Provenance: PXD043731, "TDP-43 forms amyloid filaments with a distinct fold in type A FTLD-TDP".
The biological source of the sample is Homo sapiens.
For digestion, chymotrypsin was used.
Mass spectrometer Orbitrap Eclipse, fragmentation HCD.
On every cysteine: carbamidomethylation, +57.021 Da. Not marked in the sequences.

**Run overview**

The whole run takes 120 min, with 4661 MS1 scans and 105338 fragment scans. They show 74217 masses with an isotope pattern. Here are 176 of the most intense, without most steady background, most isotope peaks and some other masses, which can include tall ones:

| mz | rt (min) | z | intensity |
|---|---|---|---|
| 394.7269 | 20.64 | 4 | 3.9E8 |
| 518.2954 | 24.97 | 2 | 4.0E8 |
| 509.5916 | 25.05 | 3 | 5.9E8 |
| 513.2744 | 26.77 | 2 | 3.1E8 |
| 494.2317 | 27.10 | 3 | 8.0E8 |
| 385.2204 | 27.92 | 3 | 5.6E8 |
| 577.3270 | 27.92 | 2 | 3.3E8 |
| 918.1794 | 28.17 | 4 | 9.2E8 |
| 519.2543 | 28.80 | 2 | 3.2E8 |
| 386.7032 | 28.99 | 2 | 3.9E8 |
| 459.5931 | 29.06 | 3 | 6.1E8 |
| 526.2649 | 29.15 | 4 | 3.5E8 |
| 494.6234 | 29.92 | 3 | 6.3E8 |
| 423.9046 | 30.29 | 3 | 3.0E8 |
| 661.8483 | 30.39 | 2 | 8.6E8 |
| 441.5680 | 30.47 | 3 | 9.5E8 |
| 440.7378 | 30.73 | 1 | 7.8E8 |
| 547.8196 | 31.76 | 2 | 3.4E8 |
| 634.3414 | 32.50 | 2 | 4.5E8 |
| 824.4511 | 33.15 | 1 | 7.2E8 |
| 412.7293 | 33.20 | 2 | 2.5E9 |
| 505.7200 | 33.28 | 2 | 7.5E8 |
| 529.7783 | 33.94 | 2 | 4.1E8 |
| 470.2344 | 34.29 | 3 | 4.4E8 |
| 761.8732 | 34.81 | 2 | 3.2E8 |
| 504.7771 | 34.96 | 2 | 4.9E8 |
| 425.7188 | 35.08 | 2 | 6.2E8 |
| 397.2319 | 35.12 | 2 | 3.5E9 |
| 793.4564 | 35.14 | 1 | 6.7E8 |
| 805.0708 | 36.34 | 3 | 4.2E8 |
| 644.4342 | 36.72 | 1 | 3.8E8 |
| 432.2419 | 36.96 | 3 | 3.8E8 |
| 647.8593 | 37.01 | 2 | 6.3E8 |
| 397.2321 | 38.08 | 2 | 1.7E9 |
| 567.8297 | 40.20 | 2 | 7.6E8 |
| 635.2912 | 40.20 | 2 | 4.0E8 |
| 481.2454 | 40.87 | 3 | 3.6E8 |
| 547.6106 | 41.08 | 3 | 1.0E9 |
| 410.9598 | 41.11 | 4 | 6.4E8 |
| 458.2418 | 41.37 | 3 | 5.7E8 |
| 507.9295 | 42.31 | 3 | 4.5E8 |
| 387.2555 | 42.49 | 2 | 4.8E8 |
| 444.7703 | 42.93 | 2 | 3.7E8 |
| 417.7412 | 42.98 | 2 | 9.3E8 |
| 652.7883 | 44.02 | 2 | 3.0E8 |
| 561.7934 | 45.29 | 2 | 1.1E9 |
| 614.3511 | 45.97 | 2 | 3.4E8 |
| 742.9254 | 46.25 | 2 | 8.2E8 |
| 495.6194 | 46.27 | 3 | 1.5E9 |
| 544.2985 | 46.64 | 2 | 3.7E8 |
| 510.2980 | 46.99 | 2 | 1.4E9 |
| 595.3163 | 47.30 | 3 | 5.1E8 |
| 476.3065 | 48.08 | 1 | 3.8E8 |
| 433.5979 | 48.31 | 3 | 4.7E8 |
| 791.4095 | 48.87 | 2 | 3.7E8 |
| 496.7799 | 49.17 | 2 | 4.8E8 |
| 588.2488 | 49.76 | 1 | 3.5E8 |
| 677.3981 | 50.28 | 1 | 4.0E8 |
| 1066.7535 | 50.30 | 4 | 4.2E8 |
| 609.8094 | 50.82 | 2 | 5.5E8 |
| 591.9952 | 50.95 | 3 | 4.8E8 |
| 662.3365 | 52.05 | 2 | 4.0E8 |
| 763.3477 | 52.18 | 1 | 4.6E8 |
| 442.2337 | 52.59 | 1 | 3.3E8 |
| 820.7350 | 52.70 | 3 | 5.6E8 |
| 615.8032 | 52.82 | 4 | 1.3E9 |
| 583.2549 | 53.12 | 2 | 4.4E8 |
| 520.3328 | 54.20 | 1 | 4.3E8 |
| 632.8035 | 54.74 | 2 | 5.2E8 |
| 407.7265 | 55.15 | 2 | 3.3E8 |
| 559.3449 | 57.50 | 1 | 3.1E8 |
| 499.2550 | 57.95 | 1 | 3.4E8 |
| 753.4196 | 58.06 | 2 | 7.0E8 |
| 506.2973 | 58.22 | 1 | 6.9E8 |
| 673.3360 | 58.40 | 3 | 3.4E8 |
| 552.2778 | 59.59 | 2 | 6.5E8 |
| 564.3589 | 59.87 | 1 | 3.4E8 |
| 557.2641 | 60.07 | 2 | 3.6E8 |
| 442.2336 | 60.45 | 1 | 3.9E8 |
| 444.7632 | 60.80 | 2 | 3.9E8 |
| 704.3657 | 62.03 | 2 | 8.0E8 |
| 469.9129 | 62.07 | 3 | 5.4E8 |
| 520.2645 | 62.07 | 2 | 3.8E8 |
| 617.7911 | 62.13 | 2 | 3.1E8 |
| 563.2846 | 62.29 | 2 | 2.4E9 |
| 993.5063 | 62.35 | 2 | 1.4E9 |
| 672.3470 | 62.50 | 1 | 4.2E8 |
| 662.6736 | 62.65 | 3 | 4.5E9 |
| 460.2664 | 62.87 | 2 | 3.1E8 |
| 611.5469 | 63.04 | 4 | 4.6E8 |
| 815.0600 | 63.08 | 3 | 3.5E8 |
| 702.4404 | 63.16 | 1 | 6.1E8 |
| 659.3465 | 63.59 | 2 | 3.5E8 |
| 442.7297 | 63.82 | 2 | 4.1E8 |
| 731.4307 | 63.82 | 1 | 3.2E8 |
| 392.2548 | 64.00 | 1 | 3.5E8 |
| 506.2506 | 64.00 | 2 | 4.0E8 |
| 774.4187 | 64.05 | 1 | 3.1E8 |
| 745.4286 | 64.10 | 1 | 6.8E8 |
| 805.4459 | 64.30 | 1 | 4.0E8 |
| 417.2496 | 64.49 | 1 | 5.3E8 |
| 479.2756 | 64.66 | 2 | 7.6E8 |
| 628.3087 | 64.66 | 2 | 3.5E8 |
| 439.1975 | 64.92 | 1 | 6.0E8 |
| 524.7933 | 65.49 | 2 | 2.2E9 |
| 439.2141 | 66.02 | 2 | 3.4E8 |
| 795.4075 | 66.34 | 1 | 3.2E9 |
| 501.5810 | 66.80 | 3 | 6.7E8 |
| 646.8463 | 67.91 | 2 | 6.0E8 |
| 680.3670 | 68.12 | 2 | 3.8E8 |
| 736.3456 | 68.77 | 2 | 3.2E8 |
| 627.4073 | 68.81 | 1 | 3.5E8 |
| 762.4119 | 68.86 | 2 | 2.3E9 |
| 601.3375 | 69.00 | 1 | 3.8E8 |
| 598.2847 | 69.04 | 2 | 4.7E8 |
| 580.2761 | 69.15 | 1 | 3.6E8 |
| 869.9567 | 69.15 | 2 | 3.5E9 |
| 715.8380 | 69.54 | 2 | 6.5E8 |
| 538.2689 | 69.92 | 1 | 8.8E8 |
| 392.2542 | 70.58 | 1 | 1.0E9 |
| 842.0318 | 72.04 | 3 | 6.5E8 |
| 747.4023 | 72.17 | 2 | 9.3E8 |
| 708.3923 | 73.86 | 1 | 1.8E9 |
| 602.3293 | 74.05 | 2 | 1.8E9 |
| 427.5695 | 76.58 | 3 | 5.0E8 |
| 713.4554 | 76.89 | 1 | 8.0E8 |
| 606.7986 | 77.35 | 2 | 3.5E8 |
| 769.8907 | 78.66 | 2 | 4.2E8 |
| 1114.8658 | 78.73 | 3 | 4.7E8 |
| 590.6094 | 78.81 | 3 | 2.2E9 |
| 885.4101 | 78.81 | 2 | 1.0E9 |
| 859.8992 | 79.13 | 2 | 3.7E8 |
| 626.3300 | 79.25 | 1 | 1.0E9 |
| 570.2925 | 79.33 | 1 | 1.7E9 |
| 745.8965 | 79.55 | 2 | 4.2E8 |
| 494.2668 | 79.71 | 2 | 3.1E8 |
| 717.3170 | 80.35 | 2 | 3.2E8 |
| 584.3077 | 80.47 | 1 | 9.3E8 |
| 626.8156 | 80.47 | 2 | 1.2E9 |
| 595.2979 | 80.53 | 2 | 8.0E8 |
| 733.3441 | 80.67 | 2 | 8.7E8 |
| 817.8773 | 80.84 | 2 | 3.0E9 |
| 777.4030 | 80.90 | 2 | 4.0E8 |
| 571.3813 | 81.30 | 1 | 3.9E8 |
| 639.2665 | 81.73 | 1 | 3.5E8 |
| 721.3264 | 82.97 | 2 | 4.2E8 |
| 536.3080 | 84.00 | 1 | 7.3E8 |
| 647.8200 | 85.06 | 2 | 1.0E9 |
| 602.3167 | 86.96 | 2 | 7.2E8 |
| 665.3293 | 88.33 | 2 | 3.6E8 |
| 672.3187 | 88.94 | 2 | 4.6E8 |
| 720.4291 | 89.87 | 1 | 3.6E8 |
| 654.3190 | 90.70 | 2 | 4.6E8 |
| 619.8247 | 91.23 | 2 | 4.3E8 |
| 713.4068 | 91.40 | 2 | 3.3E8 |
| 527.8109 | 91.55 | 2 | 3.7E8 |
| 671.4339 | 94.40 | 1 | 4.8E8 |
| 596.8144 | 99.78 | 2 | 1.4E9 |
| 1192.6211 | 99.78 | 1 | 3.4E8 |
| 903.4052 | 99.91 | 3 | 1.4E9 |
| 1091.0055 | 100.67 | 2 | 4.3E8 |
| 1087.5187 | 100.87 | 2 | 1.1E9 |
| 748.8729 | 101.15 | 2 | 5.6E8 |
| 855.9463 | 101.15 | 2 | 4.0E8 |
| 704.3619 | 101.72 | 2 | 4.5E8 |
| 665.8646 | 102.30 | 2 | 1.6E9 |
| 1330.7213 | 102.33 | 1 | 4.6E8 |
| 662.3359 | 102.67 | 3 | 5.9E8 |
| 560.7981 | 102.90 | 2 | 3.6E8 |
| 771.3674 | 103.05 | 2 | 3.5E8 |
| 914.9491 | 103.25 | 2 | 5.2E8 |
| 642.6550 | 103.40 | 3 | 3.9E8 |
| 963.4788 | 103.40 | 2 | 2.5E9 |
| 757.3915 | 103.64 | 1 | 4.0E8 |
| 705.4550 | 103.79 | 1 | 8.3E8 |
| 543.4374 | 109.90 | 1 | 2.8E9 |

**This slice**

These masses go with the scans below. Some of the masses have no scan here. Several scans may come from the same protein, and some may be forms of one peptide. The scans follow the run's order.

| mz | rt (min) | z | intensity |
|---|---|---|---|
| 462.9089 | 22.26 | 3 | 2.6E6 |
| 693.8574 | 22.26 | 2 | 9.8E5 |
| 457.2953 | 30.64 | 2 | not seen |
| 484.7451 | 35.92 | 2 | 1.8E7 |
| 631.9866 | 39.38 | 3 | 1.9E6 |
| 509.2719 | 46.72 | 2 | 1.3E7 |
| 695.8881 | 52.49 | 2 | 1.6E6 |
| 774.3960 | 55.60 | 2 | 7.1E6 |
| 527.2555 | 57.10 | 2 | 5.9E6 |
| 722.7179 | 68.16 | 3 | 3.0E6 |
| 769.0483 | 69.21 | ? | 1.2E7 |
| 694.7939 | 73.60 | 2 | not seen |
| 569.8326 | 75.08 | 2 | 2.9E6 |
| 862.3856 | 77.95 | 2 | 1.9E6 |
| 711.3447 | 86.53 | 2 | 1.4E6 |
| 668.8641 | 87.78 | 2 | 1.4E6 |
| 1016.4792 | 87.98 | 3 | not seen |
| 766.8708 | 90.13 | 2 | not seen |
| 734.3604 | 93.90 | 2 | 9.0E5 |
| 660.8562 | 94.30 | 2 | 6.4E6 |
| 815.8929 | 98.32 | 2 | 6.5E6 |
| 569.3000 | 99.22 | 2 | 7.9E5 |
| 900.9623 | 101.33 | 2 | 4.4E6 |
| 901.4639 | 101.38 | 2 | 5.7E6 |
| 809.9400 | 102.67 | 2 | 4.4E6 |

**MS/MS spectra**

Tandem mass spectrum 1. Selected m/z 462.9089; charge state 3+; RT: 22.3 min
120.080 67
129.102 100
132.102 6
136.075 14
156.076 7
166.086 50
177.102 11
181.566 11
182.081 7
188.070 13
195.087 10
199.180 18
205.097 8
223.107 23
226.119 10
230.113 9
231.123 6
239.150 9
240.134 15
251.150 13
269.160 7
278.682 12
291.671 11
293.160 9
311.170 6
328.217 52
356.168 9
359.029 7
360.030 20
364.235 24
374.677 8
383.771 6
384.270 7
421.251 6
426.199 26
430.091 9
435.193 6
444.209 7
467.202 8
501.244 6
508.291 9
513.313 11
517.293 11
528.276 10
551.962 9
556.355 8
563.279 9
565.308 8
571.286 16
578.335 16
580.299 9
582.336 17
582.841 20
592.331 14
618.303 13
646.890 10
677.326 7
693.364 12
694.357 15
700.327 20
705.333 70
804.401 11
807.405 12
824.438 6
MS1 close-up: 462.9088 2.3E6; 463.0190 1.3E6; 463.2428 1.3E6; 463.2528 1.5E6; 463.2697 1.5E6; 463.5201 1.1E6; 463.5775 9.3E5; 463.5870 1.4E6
Putative IDs:
* LIHGSGQNKTQGF [firm, 99%]
From: Phytanoyl-CoA dioxygenase, peroxisomal (PHYH, O14832)
Fragment assignments:
F immonium 120.080
y1 166.086
a2 199.180
y2-H2O 205.097
y2 223.107
b3 364.235
b4 421.251
y4-NH3 435.193
b5 508.291
y5-NH3 563.279
b6 565.308
y5 580.299
y6-NH3 677.326
b7 693.364
y6 694.357
y7-H2O 804.401
b8 807.405

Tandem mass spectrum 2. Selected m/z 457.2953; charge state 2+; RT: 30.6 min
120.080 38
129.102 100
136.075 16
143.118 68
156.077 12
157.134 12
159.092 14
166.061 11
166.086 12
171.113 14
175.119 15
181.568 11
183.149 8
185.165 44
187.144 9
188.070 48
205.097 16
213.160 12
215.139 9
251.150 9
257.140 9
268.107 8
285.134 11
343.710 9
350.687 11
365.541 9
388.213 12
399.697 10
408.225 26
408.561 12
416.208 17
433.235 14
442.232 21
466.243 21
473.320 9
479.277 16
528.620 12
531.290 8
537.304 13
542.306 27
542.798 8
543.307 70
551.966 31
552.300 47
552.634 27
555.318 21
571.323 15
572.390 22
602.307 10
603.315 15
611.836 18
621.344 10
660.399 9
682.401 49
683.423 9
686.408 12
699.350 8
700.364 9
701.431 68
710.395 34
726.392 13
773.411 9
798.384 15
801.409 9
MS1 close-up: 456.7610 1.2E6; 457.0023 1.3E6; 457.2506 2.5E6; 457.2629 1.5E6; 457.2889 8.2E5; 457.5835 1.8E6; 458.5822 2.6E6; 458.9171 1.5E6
Putative IDs:
* VIEVGRKL [tentative, 50%]
* VILDGLKR [speculative, 10%]
The fragments do not clearly separate these candidates.
From: Activating signal cointegrator 1 complex subunit 3 (ASCC3, Q8N3C0), if the peptide is right
Fragment assignments, assuming the first:
a2 185.165
b2 213.160
y4 473.320
y5 572.390
y6-H2O 683.423
y6 701.431

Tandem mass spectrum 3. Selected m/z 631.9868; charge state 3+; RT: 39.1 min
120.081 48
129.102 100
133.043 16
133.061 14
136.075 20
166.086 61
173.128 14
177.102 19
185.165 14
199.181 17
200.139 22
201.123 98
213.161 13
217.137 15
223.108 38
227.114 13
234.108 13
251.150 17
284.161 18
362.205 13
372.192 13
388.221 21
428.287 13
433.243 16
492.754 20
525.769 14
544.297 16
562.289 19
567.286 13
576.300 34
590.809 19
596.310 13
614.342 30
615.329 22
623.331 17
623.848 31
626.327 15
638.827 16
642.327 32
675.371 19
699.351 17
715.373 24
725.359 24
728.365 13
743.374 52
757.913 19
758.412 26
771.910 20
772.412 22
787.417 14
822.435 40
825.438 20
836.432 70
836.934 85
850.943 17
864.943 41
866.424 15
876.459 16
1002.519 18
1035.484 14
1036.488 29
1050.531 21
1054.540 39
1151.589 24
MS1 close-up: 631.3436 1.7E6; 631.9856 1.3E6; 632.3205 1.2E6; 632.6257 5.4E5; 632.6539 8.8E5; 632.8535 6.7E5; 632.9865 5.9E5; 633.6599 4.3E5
Putative IDs:
* SRPETATPPSRPPPAEGF [good, 90%]
From: Acyl-coenzyme A diphosphatase NUDT19 (NUDT19, A8MXV4)
Fragment assignments:
F immonium 120.081
y1 166.086
y2 223.108
b2-NH3 227.114
b7^2+ 372.192
y11^2+ 576.300
b11^2+ 590.809
b6 642.327
a7 715.373
b7-H2O 725.359
b7 743.374
b15^2+ 771.910
b15^2+ isotope 772.412
b16^2+ 836.432
b16^2+ isotope 836.934
b17^2+ 864.943
y10 1054.540
y11 1151.589

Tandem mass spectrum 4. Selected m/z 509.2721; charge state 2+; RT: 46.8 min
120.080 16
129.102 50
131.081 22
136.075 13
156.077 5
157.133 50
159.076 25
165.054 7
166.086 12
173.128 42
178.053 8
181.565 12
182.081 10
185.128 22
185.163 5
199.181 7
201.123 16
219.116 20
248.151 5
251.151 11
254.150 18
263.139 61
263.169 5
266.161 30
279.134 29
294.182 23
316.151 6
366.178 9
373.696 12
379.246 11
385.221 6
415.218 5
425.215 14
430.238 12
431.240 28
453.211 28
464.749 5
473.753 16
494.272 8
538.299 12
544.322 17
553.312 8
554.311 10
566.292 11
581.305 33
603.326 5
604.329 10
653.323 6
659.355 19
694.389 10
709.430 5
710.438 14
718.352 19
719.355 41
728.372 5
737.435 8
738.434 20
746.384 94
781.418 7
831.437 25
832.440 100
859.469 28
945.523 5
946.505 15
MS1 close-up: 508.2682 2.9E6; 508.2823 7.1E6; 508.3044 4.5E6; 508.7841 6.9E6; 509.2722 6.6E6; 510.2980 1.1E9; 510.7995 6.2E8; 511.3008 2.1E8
Putative IDs:
* ASLSDLHKF [firm, 99%]
From: Acyl-coenzyme A diphosphatase NUDT19 (NUDT19, A8MXV4)
Fragment assignments:
F immonium 120.080
a2 131.081
b2 159.076
y1 166.086
b3-H2O 254.150
y2 294.182
LSD internal 316.151
DLH internal 366.178
y6^2+ 373.696
LHK internal 379.246
y7^2+ 430.238
y3 431.240
SDLH internal 453.211
y8-H2O^2+ 464.749
y8^2+ 473.753
DLHK internal 494.272
y4 544.322
y5 659.355
y6-H2O 728.372
y6 746.384
y7 859.469
y8 946.505

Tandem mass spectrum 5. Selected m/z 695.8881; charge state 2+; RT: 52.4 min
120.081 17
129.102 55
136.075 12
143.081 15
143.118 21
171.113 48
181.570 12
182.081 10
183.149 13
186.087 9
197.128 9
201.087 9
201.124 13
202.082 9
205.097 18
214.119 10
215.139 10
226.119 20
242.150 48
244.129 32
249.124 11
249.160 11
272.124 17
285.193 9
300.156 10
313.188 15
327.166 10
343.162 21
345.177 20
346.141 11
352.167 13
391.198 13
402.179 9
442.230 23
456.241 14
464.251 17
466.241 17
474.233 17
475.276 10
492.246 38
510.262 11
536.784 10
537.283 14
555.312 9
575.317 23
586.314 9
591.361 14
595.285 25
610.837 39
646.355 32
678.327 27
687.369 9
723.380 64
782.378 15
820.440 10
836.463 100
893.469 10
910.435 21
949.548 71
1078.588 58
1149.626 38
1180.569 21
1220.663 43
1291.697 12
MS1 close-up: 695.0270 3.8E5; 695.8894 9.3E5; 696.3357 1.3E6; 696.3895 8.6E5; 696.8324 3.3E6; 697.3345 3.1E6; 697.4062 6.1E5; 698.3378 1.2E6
Putative IDs:
* VAAAEILKERGAY [firm, 99%]
From: Phosphoribosyl pyrophosphate synthase-associated protein 1 (PRPSAP1, Q14558)
Fragment assignments:
Y immonium 136.075
AA internal 143.081
a2 143.118
b2 171.113
y1 182.081
AE internal 201.087
AAA internal 214.119
b3 242.150
AAE internal 272.124
a4 285.193
b4 313.188
AAAE internal 343.162
b5 442.230
y4 466.241
y8^2+ 475.276
b6 555.312
y10^2+ 575.317
y5 595.285
y11^2+ 610.837
y12^2+ 646.355
precursor-NH3^2+ 687.369
y6 723.380
y7 836.463
y8 949.548
y9 1078.588
y10 1149.626
y11 1220.663
y12 1291.697

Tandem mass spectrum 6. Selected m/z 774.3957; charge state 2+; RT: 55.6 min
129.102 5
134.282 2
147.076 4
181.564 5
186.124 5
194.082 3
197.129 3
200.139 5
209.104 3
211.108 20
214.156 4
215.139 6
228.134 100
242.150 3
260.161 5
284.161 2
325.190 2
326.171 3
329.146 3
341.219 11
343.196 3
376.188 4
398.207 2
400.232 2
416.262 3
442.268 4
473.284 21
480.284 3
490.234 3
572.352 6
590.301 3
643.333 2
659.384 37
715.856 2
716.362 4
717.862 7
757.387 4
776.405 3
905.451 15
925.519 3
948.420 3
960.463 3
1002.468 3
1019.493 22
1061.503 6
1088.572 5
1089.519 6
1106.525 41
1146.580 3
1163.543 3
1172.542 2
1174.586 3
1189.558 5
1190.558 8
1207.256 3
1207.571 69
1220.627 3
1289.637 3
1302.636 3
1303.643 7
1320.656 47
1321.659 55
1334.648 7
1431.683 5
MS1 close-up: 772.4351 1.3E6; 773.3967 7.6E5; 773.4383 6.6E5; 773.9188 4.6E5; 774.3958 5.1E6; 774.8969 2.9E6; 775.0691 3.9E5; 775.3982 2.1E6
Putative IDs:
* VQITSNMDSVGRIQ [firm, 99%]
From: Guanine nucleotide-binding protein subunit beta-4 (GNB4, Q9HAV0)
Fragment assignments:
y1 147.076
IT-H2O internal 197.129
a2 200.139
b2-NH3 211.108
IT internal 215.139
b2 228.134
y2-H2O 242.150
y2 260.161
b3 341.219
QIT internal 343.196
SVGR internal 400.232
y3 416.262
b4 442.268
y4 473.284
y5 572.352
y6 659.384
y13-H2O^2+ 715.856
y7-NH3 757.387
y8 905.451
y9-NH3 1002.468
y9 1019.493
y10 1106.525
y11-H2O 1189.558
y11-NH3 1190.558
y11 1207.571
y12-H2O 1302.636
y12-NH3 1303.643
y12 1320.656
y12 isotope 1321.659
y13-NH3 1431.683

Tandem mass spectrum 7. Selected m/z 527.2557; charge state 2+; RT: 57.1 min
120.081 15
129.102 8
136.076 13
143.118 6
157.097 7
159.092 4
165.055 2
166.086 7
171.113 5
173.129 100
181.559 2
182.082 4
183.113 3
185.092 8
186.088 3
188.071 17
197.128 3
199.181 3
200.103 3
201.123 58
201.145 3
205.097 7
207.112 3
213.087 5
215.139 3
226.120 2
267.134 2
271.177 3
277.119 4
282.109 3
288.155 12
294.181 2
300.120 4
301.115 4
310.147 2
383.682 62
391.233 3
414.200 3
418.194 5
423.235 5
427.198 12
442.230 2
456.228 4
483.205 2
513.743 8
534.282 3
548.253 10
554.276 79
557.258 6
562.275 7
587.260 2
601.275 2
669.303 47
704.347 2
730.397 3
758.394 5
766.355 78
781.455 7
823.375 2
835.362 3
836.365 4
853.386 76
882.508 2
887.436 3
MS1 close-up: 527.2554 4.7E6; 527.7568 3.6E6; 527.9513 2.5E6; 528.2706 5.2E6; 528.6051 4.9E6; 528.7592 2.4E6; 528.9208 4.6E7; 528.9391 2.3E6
Putative IDs:
* SLSPDMRTF [firm, 99%]
From: Guanine nucleotide-binding protein subunit beta-4 (GNB4, Q9HAV0)
Fragment assignments:
F immonium 120.081
SP-CO internal 157.097
y1 166.086
a2 173.129
b2-H2O 183.113
SP internal 185.092
b2 201.123
PD internal 213.087
y2 267.134
SPD-H2O internal 282.109
b3 288.155
SPD internal 300.120
y6^2+ 383.682
y7-H2O^2+ 418.194
y3 423.235
y7^2+ 427.198
y4 554.276
PDMRT internal 601.275
y5 669.303
y6 766.355
y7-NH3 836.365
y7 853.386

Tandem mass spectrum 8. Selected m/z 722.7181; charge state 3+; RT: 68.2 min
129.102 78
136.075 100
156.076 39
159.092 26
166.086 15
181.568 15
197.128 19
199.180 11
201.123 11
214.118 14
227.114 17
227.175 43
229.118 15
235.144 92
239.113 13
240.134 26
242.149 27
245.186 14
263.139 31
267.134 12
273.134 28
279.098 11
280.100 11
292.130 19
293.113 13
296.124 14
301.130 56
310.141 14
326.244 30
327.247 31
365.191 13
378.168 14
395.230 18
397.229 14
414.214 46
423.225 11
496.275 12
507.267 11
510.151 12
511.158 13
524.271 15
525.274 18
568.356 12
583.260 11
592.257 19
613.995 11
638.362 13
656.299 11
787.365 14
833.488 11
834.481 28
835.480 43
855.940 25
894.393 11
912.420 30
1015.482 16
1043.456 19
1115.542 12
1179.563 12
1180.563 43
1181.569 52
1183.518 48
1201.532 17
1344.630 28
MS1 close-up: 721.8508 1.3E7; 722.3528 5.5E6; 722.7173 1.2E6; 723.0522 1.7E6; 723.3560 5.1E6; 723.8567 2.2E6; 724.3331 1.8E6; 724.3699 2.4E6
Putative IDs:
* IDVKGTSQENIEKEVVGIAH [tentative, 60%]
From: Phytanoyl-CoA dioxygenase, peroxisomal (PHYH, O14832), if the peptide is right
Fragment assignments:
y1 156.076
a2 201.123
y2 227.114
b2 229.118
b5-NH3 496.275
y8-H2O 834.481
y8-NH3 835.480
y16^2+ 855.940

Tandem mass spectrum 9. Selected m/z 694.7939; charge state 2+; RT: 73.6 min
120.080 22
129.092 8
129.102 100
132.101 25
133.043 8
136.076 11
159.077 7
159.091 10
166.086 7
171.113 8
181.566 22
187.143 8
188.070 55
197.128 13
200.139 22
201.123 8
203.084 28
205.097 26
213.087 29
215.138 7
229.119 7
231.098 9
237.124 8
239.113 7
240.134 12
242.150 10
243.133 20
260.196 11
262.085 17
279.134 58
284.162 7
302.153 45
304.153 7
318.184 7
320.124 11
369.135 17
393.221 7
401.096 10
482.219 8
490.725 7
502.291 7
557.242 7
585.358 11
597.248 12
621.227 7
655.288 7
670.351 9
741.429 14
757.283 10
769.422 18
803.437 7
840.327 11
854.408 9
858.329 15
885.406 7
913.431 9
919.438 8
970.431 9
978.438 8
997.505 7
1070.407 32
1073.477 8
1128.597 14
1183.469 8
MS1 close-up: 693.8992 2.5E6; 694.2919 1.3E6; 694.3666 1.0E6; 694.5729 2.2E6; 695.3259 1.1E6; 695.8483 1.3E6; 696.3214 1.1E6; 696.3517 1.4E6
Putative IDs:
* CAHLDCTPDIW via the M+1 peak [firm, 99%]
From: Acyl-coenzyme A diphosphatase NUDT19 (NUDT19, A8MXV4)
Fragment assignments:
a1 133.043
W immonium 159.091
y1 205.097
y2 318.184
b3 369.135
b4 482.219
b5 597.248
b6 757.283
b7-H2O 840.327
b7 858.329
b9 1070.407
b10 1183.469

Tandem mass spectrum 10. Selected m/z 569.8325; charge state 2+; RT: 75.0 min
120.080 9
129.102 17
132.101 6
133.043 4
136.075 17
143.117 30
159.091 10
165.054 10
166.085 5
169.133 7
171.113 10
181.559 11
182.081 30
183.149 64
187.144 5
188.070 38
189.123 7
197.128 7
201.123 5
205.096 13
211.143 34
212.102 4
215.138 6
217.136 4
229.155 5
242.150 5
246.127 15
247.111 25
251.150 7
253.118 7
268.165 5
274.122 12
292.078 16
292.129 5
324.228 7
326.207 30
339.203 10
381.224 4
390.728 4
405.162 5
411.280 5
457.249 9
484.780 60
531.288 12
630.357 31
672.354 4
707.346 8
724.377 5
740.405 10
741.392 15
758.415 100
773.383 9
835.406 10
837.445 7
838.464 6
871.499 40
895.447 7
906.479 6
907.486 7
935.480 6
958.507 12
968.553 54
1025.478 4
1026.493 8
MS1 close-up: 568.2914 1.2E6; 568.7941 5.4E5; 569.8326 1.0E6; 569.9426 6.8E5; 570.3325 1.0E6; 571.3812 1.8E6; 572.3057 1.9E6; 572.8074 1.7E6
Putative IDs:
* GLPIQVRDAGL [firm, 99%]
From: Pre-mRNA-splicing factor RBM22 (RBM22, Q9NW64)
Fragment assignments:
y1 132.101
a2 143.117
b2 171.113
y2 189.123
y3-H2O 242.150
b3 268.165
LPI internal 324.228
PIQ internal 339.203
y9^2+ 484.780
y5 531.288
y6 630.357
y7-H2O 740.405
y7-NH3 741.392
y7 758.415
y8 871.499
y9 968.553

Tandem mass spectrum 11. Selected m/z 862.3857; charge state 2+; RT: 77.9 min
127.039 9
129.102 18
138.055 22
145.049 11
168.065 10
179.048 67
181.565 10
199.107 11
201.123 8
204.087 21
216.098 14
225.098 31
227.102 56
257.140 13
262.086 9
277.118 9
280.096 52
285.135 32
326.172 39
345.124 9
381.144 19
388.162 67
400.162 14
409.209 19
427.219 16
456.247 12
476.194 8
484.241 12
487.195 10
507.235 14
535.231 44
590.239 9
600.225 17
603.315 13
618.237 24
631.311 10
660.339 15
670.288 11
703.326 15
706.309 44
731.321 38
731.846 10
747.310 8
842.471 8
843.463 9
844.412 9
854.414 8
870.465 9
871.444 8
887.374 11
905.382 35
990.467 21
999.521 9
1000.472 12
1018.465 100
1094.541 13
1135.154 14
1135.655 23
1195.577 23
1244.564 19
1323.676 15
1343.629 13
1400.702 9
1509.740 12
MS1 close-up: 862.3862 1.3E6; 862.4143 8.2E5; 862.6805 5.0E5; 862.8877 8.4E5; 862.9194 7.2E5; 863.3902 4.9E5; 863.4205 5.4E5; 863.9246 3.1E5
Putative IDs:
* SHYFPDTGIPEVTTC [firm, 99%]
From: Protein angel homolog 2 (ANGEL2, Q5VTE6)
Fragment assignments:
y1 179.048
PE-CO internal 199.107
VT internal 201.123
b2 225.098
PE internal 227.102
y2-H2O 262.086
y2 280.096
PEV internal 326.172
y3 381.144
b3 388.162
PEVT internal 427.219
PDTGI internal 484.241
a4 507.235
b4 535.231
y6 706.309
b6 747.310
b8-H2O 887.374
b8 905.382
a9 990.467
b9 1018.465
b11 1244.564
b12 1343.629

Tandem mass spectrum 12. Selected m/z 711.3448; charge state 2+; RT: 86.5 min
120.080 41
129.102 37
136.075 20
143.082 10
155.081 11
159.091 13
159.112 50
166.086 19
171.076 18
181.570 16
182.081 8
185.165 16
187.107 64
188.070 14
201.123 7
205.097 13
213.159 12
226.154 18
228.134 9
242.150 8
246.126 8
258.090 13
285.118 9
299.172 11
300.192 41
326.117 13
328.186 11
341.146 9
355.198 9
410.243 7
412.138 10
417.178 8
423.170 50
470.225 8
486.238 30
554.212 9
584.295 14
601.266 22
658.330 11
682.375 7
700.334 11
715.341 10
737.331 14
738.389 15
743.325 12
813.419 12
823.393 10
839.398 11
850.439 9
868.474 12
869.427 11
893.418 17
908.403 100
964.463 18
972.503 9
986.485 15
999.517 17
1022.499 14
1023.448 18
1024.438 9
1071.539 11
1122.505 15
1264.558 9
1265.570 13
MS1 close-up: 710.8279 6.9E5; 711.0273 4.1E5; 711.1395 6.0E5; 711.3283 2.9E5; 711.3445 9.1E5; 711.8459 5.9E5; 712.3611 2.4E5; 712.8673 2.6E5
Putative IDs:
* SVIVDPKEMPCF [firm, 99%]
From: NudC domain-containing protein 1 (NUDCD1, Q96RS6)
Fragment assignments:
F immonium 120.080
a2 159.112
y1 166.086
b2 187.107
b3 300.192
y2 326.117
IVD internal 328.186
PKE internal 355.198
y3 423.170
DPKE internal 470.225
PKEM internal 486.238
y4 554.212
PKEMPC internal 743.325
b8 868.474
y7 908.403
b9 999.517
y9 1122.505

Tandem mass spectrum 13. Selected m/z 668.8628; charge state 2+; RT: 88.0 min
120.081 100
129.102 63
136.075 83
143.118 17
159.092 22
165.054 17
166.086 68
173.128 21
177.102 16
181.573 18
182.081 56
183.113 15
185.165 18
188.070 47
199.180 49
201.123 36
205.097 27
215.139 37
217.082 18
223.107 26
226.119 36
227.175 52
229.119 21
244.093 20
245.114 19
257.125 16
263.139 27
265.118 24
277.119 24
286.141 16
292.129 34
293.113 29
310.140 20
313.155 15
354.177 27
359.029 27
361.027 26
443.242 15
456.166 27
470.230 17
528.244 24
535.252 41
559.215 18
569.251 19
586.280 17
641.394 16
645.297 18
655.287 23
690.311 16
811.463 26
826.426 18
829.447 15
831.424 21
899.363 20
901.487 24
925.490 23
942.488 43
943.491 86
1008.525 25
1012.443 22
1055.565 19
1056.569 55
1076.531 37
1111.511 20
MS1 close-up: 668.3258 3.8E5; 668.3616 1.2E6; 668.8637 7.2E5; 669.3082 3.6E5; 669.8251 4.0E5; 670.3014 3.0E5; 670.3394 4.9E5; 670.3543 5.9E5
Putative IDs:
* KATGIDLENIVY via the M+1 peak [fair, 75%]
From: [F-actin]-monooxygenase MICAL1 (MICAL1, Q8TDZ2), if the peptide is right
Fragment assignments:
Y immonium 136.075
y1 182.081
b2-NH3 183.113
y2-H2O 263.139
b9 942.488
b9 isotope 943.491
b10 1055.565
b10 isotope 1056.569

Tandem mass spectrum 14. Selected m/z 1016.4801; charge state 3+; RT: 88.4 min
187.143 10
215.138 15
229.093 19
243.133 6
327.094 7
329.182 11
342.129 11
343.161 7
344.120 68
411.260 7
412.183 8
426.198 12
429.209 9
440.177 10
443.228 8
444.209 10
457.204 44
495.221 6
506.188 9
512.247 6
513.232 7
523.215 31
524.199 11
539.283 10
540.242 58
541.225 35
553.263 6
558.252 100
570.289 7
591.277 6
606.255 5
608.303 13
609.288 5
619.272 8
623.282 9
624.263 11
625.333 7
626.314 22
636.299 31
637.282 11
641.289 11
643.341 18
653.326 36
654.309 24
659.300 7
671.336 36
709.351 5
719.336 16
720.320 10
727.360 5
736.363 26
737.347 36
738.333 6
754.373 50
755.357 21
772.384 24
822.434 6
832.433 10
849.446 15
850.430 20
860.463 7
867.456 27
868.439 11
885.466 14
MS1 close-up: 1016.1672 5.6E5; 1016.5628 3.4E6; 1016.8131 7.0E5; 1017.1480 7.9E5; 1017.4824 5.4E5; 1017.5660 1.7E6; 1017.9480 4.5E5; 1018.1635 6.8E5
Putative IDs:
* SRTAFPSLPDTDDHKTDNTGTLPEDVAF [tentative, 60%]
From: Acyl-coenzyme A diphosphatase NUDT19 (NUDT19, A8MXV4), if the peptide is right
Fragment assignments:
b12-NH3^2+ 636.299
y6-H2O 659.300
y14^2+ 754.373
y7-H2O 772.384
b8 860.463

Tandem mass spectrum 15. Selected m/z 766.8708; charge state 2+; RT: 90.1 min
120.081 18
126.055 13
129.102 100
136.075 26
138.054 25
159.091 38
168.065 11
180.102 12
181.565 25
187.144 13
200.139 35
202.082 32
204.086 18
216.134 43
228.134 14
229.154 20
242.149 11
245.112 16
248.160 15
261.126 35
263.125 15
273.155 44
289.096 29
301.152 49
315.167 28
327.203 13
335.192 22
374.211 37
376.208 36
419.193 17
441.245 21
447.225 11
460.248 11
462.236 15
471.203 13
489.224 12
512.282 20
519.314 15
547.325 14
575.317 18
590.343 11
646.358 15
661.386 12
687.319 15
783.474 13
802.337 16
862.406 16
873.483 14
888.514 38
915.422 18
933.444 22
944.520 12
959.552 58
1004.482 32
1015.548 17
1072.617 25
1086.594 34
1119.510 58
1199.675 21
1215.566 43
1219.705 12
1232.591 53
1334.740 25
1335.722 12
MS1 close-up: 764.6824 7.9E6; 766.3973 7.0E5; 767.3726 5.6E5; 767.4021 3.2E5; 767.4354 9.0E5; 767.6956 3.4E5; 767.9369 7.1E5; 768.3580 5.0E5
Putative IDs:
* SGGVLDAADRSADWL [firm, 99%]
From: Acyl-coenzyme A diphosphatase NUDT19 (NUDT19, A8MXV4)
Fragment assignments:
W immonium 159.091
b3 202.082
a4 273.155
b4 301.152
GGVL internal 327.203
y7 862.406
y8 933.444
y9 1004.482
y10 1119.510
b13 1215.566
y11 1232.591

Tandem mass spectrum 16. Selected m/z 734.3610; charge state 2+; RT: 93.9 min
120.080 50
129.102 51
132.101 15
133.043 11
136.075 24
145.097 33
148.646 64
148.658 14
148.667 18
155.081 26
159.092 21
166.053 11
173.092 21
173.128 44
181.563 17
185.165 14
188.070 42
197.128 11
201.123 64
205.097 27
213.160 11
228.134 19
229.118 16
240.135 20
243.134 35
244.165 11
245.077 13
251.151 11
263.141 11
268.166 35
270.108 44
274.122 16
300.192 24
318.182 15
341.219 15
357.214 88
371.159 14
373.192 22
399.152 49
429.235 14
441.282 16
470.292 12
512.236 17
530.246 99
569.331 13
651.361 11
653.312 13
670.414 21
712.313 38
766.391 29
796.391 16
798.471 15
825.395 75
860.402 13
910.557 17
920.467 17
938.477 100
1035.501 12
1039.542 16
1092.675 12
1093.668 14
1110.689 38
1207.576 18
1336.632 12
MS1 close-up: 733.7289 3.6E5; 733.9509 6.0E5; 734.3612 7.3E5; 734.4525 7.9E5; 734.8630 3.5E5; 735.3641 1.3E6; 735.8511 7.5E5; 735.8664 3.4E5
Putative IDs:
* TADGMVHLLPGDEL [good, 90%]
From: Acyl-coenzyme A diphosphatase NUDT19 (NUDT19, A8MXV4)
Fragment assignments:
y1 132.101
a2 145.097
b2-H2O 155.081
b2 173.092
y2-H2O 243.134
LPG internal 268.166
b3-H2O 270.108
PGDE internal 399.152
y5-H2O 512.236
y5 530.246
b7 712.313
b8 825.395
b9-H2O 920.467
b9 938.477
b12 1207.576
b13 1336.632

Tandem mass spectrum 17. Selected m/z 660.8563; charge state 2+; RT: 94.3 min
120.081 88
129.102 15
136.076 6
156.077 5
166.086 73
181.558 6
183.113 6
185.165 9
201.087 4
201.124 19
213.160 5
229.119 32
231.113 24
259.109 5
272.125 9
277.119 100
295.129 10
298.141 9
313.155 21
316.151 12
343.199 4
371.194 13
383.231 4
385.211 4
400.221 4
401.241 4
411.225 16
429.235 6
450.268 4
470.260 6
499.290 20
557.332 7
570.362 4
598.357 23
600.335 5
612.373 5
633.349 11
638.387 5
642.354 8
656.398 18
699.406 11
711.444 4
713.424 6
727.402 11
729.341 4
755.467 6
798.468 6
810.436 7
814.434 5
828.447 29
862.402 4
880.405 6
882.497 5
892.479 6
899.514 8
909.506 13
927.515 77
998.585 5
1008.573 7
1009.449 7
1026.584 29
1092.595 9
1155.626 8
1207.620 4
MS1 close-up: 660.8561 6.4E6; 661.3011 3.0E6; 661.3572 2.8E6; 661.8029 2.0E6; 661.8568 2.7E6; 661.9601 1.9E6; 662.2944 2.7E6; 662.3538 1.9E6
Putative IDs:
* LDSLKVGDVVEF [firm, 99%]
From: NADH-cytochrome b5 reductase 1 (CYB5R1, Q9UHQ9)
Fragment assignments:
F immonium 120.081
y1 166.086
a2 201.124
b2 229.119
VGD internal 272.125
y2-H2O 277.119
y2 295.129
b3-H2O 298.141
b3 316.151
VGDV internal 371.194
KVGD internal 400.221
a4 401.241
b4-H2O 411.225
b4 429.235
b5 557.332
b6-H2O 638.387
b6 656.398
b7 713.424
b8-H2O 810.436
b8 828.447
y8 892.479
b9-H2O 909.506
b9 927.515
a10 998.585
b10-H2O 1008.573
b10 1026.584
y10 1092.595
b11 1155.626
y11 1207.620

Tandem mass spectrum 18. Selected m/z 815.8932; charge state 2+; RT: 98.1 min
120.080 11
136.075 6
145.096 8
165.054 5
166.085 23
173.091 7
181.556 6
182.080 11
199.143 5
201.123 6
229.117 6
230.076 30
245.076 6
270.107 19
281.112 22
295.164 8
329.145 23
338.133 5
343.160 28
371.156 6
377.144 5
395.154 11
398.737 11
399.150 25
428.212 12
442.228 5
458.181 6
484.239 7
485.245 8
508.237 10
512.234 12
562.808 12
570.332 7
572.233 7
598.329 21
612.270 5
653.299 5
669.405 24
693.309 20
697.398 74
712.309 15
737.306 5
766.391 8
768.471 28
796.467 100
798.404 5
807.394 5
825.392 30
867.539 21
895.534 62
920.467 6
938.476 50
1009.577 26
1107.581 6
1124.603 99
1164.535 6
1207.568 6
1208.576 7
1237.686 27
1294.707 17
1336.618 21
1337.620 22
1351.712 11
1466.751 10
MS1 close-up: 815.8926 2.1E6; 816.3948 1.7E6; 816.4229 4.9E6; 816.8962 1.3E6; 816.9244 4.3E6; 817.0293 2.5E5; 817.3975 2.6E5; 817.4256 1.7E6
Relative to scan 16, the neutral mass is about 163.06 Da heavier. The peaks in common include that scan's b2, b7, b8, b9, b12 and b13. Shifted by that mass: scan 16's y1 to 295.164 (y2 here), y5 to 693.309 (y6 here).
Putative IDs:
* TADGMVHLLPGDELY [firm, 99%]
From: Acyl-coenzyme A diphosphatase NUDT19 (NUDT19, A8MXV4)
Fragment assignments:
Y immonium 136.075
a2 145.096
b2 173.091
y1 182.080
b3-H2O 270.107
y2 295.164
y6 693.309
b7 712.309
b8 825.392
b9-H2O 920.467
b9 938.476
b12 1207.568
b12 isotope 1208.576
b13 1336.618
b13 isotope 1337.620
Probably mixed in: AERGALVVVNDLGGDF/2 at m/z 816.42, with y1 166.085, y2 281.112, y3 338.133, y4 395.154, b5 485.245, y5 508.237, b6 598.329, b7 697.398, y7 737.306, b8 796.467, b9 895.534, b10 1009.577, b11 1124.603, b12 1237.686, b13 1294.707, b15 1466.751

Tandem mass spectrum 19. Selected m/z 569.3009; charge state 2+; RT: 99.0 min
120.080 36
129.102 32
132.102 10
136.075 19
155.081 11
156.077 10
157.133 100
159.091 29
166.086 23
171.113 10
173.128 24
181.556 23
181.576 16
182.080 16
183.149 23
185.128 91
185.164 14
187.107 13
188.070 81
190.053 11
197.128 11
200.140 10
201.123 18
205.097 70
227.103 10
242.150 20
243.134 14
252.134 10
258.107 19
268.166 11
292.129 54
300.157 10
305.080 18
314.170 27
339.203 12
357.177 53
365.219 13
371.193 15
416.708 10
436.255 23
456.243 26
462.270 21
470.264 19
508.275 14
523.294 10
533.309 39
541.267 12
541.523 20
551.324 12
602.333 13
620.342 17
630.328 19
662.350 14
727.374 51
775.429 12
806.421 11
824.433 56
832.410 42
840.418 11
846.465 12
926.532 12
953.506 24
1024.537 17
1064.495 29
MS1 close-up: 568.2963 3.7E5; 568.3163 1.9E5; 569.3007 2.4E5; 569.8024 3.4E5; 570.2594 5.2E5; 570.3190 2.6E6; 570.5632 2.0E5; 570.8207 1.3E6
Putative IDs:
* ALEPPPGLASW [firm, 99%]
From: Acyl-coenzyme A diphosphatase NUDT19 (NUDT19, A8MXV4)
Fragment assignments:
a2 157.133
W immonium 159.091
b2 185.128
y1 205.097
GLA internal 242.150
PPG internal 252.134
PGL internal 268.166
y2 292.129
b3 314.170
PGLA internal 339.203
PPGL internal 365.219
PPGLA internal 436.255
PPPGL internal 462.270
b5 508.275
PPPGLA internal 533.309
y6 630.328
b7 662.350
y7 727.374
b8 775.429
y8-H2O 806.421
y8 824.433
b9 846.465

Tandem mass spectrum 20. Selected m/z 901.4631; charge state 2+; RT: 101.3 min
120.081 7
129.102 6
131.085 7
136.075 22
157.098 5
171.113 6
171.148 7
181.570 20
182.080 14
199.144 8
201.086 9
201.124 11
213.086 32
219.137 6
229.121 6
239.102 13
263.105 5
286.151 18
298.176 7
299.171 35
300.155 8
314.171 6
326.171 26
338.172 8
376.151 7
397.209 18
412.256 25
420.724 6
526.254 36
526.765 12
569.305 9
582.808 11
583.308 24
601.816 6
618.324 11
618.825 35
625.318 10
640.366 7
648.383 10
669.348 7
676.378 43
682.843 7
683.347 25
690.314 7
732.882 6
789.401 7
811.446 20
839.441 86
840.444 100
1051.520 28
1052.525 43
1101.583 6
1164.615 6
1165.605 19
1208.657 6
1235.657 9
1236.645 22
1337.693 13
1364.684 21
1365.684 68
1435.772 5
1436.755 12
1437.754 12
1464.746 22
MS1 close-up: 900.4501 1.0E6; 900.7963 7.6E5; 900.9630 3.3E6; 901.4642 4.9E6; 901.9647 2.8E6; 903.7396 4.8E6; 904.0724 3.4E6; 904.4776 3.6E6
Putative IDs:
* REPPPVYPDLAEVVGY via the M+1 peak [firm, 99%]
From: Acyl-coenzyme A diphosphatase NUDT19 (NUDT19, A8MXV4)
Fragment assignments:
Y immonium 136.075
y1 182.080
y2 239.102
b2 286.151
DLA internal 300.155
LAE internal 314.171
PDL internal 326.171
y3 338.172
YPD internal 376.151
PDLA internal 397.209
PDLAE internal 526.254
b10^2+ 582.808
b10^2+ isotope 583.308
b11^2+ 618.324
b11^2+ isotope 618.825
PDLAEV internal 625.318
a6 648.383
b6 676.378
b12^2+ 682.843
b12^2+ isotope 683.347
a7 811.446
b7 839.441
b7 isotope 840.444
b9 1051.520
b9 isotope 1052.525
b10 1164.615
b11 1235.657
b12 1364.684
b12 isotope 1365.684

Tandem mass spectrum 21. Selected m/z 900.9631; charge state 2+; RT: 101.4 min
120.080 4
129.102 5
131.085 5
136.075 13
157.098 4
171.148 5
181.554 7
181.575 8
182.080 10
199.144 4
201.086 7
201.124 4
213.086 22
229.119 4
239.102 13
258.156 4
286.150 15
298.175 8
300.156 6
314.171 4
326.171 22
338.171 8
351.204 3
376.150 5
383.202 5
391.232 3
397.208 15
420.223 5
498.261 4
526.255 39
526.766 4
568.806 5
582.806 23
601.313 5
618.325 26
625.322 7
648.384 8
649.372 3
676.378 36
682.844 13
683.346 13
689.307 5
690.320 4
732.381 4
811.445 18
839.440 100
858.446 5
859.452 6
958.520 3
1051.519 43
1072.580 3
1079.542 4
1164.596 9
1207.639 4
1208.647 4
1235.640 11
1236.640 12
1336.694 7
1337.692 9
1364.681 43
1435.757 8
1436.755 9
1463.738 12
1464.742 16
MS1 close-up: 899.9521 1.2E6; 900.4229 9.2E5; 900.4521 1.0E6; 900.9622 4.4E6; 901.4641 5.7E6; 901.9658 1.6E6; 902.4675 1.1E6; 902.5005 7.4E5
Putative IDs:
* REPPPVYPDLAEVVGY [firm, 99%]
From: Acyl-coenzyme A diphosphatase NUDT19 (NUDT19, A8MXV4)
Fragment assignments:
VG-CO internal 129.102
Y immonium 136.075
VG internal 157.098
VV-CO internal 171.148
y1 182.080
VV internal 199.144
AE internal 201.086
DL-CO internal 201.124
PD internal 213.086
DL internal 229.119
y2 239.102
a2 258.156
b2 286.150
DLA internal 300.156
LAE internal 314.171
PDL internal 326.171
y3 338.171
YPD internal 376.150
b3 383.202
PPPV internal 391.232
PDLA internal 397.208
b10^2+ 582.806
b11^2+ 618.325
PDLAEV internal 625.322
a6 648.384
b6 676.378
b12^2+ 682.844
b12^2+ isotope 683.346
b13^2+ 732.381
a7 811.445
b7 839.440
b9 1051.519
b10 1164.596
a11 1207.639
a11 isotope 1208.647
b11 1235.640
b11 isotope 1236.640
a12 1336.694
a12 isotope 1337.692
b12 1364.681
a13 1435.757
a13 isotope 1436.755
b13 1463.738
b13 isotope 1464.742

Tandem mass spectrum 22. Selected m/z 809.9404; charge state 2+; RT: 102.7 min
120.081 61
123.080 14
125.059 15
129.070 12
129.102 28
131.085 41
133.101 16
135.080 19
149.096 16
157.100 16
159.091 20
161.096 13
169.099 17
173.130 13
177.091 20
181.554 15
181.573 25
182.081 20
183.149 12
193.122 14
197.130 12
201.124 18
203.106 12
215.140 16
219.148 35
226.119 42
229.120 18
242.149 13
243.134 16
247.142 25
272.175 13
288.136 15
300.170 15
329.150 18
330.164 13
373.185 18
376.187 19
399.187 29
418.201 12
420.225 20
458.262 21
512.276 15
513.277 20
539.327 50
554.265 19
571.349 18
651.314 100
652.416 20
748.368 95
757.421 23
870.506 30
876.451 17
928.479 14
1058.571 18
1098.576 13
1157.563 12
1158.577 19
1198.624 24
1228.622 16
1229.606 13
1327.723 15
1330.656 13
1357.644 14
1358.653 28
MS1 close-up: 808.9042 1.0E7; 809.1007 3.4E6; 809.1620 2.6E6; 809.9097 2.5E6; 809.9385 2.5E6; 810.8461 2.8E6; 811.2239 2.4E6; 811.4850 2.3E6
Putative IDs:
* LSKEIWLPPPQFY via the M+1 peak [firm, 99%]
From: Acyl-coenzyme A diphosphatase NUDT19 (NUDT19, A8MXV4)
Fragment assignments:
F immonium 120.081
W immonium 159.091
a2 173.130
y1 182.081
b2 201.124
y2 329.150
PQF internal 373.185
PPPQ internal 420.225
b4 458.262
y4 554.265
b5 571.349
y5 651.314
y6 748.368
b6 757.421
b7 870.506

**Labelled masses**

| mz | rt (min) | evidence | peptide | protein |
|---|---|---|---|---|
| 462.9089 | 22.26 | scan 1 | LIHGSGQNKTQGF | PHYH |
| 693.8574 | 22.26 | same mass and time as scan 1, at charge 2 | LIHGSGQNKTQGF | PHYH |
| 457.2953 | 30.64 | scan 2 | VIEVGRKL (uncertain) | ASCC3, if the peptide is right |
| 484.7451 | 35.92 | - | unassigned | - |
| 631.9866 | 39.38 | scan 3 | SRPETATPPSRPPPAEGF | NUDT19 |
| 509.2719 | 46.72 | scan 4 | ASLSDLHKF | NUDT19 |
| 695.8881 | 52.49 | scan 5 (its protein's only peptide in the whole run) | VAAAEILKERGAY | PRPSAP1 (rests on one peptide) |
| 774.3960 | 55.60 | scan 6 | VQITSNMDSVGRIQ | GNB4 |
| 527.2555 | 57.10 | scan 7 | SLSPDMRTF | GNB4 |
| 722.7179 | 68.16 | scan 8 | IDVKGTSQENIEKEVVGIAH (uncertain) | PHYH, if the peptide is right |
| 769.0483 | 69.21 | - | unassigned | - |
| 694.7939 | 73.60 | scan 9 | CAHLDCTPDIW via the M+1 peak | NUDT19 |
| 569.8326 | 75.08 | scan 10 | GLPIQVRDAGL | RBM22 |
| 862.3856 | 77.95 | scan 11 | SHYFPDTGIPEVTTC | ANGEL2 |
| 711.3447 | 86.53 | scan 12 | SVIVDPKEMPCF | NUDCD1 |
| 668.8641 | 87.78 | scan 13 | KATGIDLENIVY via the M+1 peak (uncertain) | MICAL1, if the peptide is right |
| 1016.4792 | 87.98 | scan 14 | SRTAFPSLPDTDDHKTDNTGTLPEDVAF (uncertain) | NUDT19, if the peptide is right |
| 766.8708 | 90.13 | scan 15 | SGGVLDAADRSADWL | NUDT19 |
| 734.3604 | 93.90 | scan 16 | TADGMVHLLPGDEL | NUDT19 |
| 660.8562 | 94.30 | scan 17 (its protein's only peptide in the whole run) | LDSLKVGDVVEF | CYB5R1 (rests on one peptide) |
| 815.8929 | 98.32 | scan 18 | TADGMVHLLPGDELY | NUDT19 |
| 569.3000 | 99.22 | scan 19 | ALEPPPGLASW | NUDT19 |
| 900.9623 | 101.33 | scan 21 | REPPPVYPDLAEVVGY | NUDT19 |
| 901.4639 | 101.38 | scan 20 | REPPPVYPDLAEVVGY via the M+1 peak | NUDT19 |
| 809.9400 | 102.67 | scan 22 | LSKEIWLPPPQFY via the M+1 peak | NUDT19 |

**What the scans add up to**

- Scans 3, 4, 9, 15, 16, 18, 19, 20, 21 and 22: 9 peptides of Acyl-coenzyme A diphosphatase NUDT19 (NUDT19, A8MXV4). These scans cover residues 25-42, 63-77, 157-167, 182-192, 222-237, 250-262, 271-279 and 298-312 of its 375 residues. Scan 14 may belong here too.
- Scans 6 and 7: 2 peptides of Guanine nucleotide-binding protein subunit beta-4 (GNB4, Q9HAV0). These scans cover residues 31-44 and 191-199 of its 340 residues.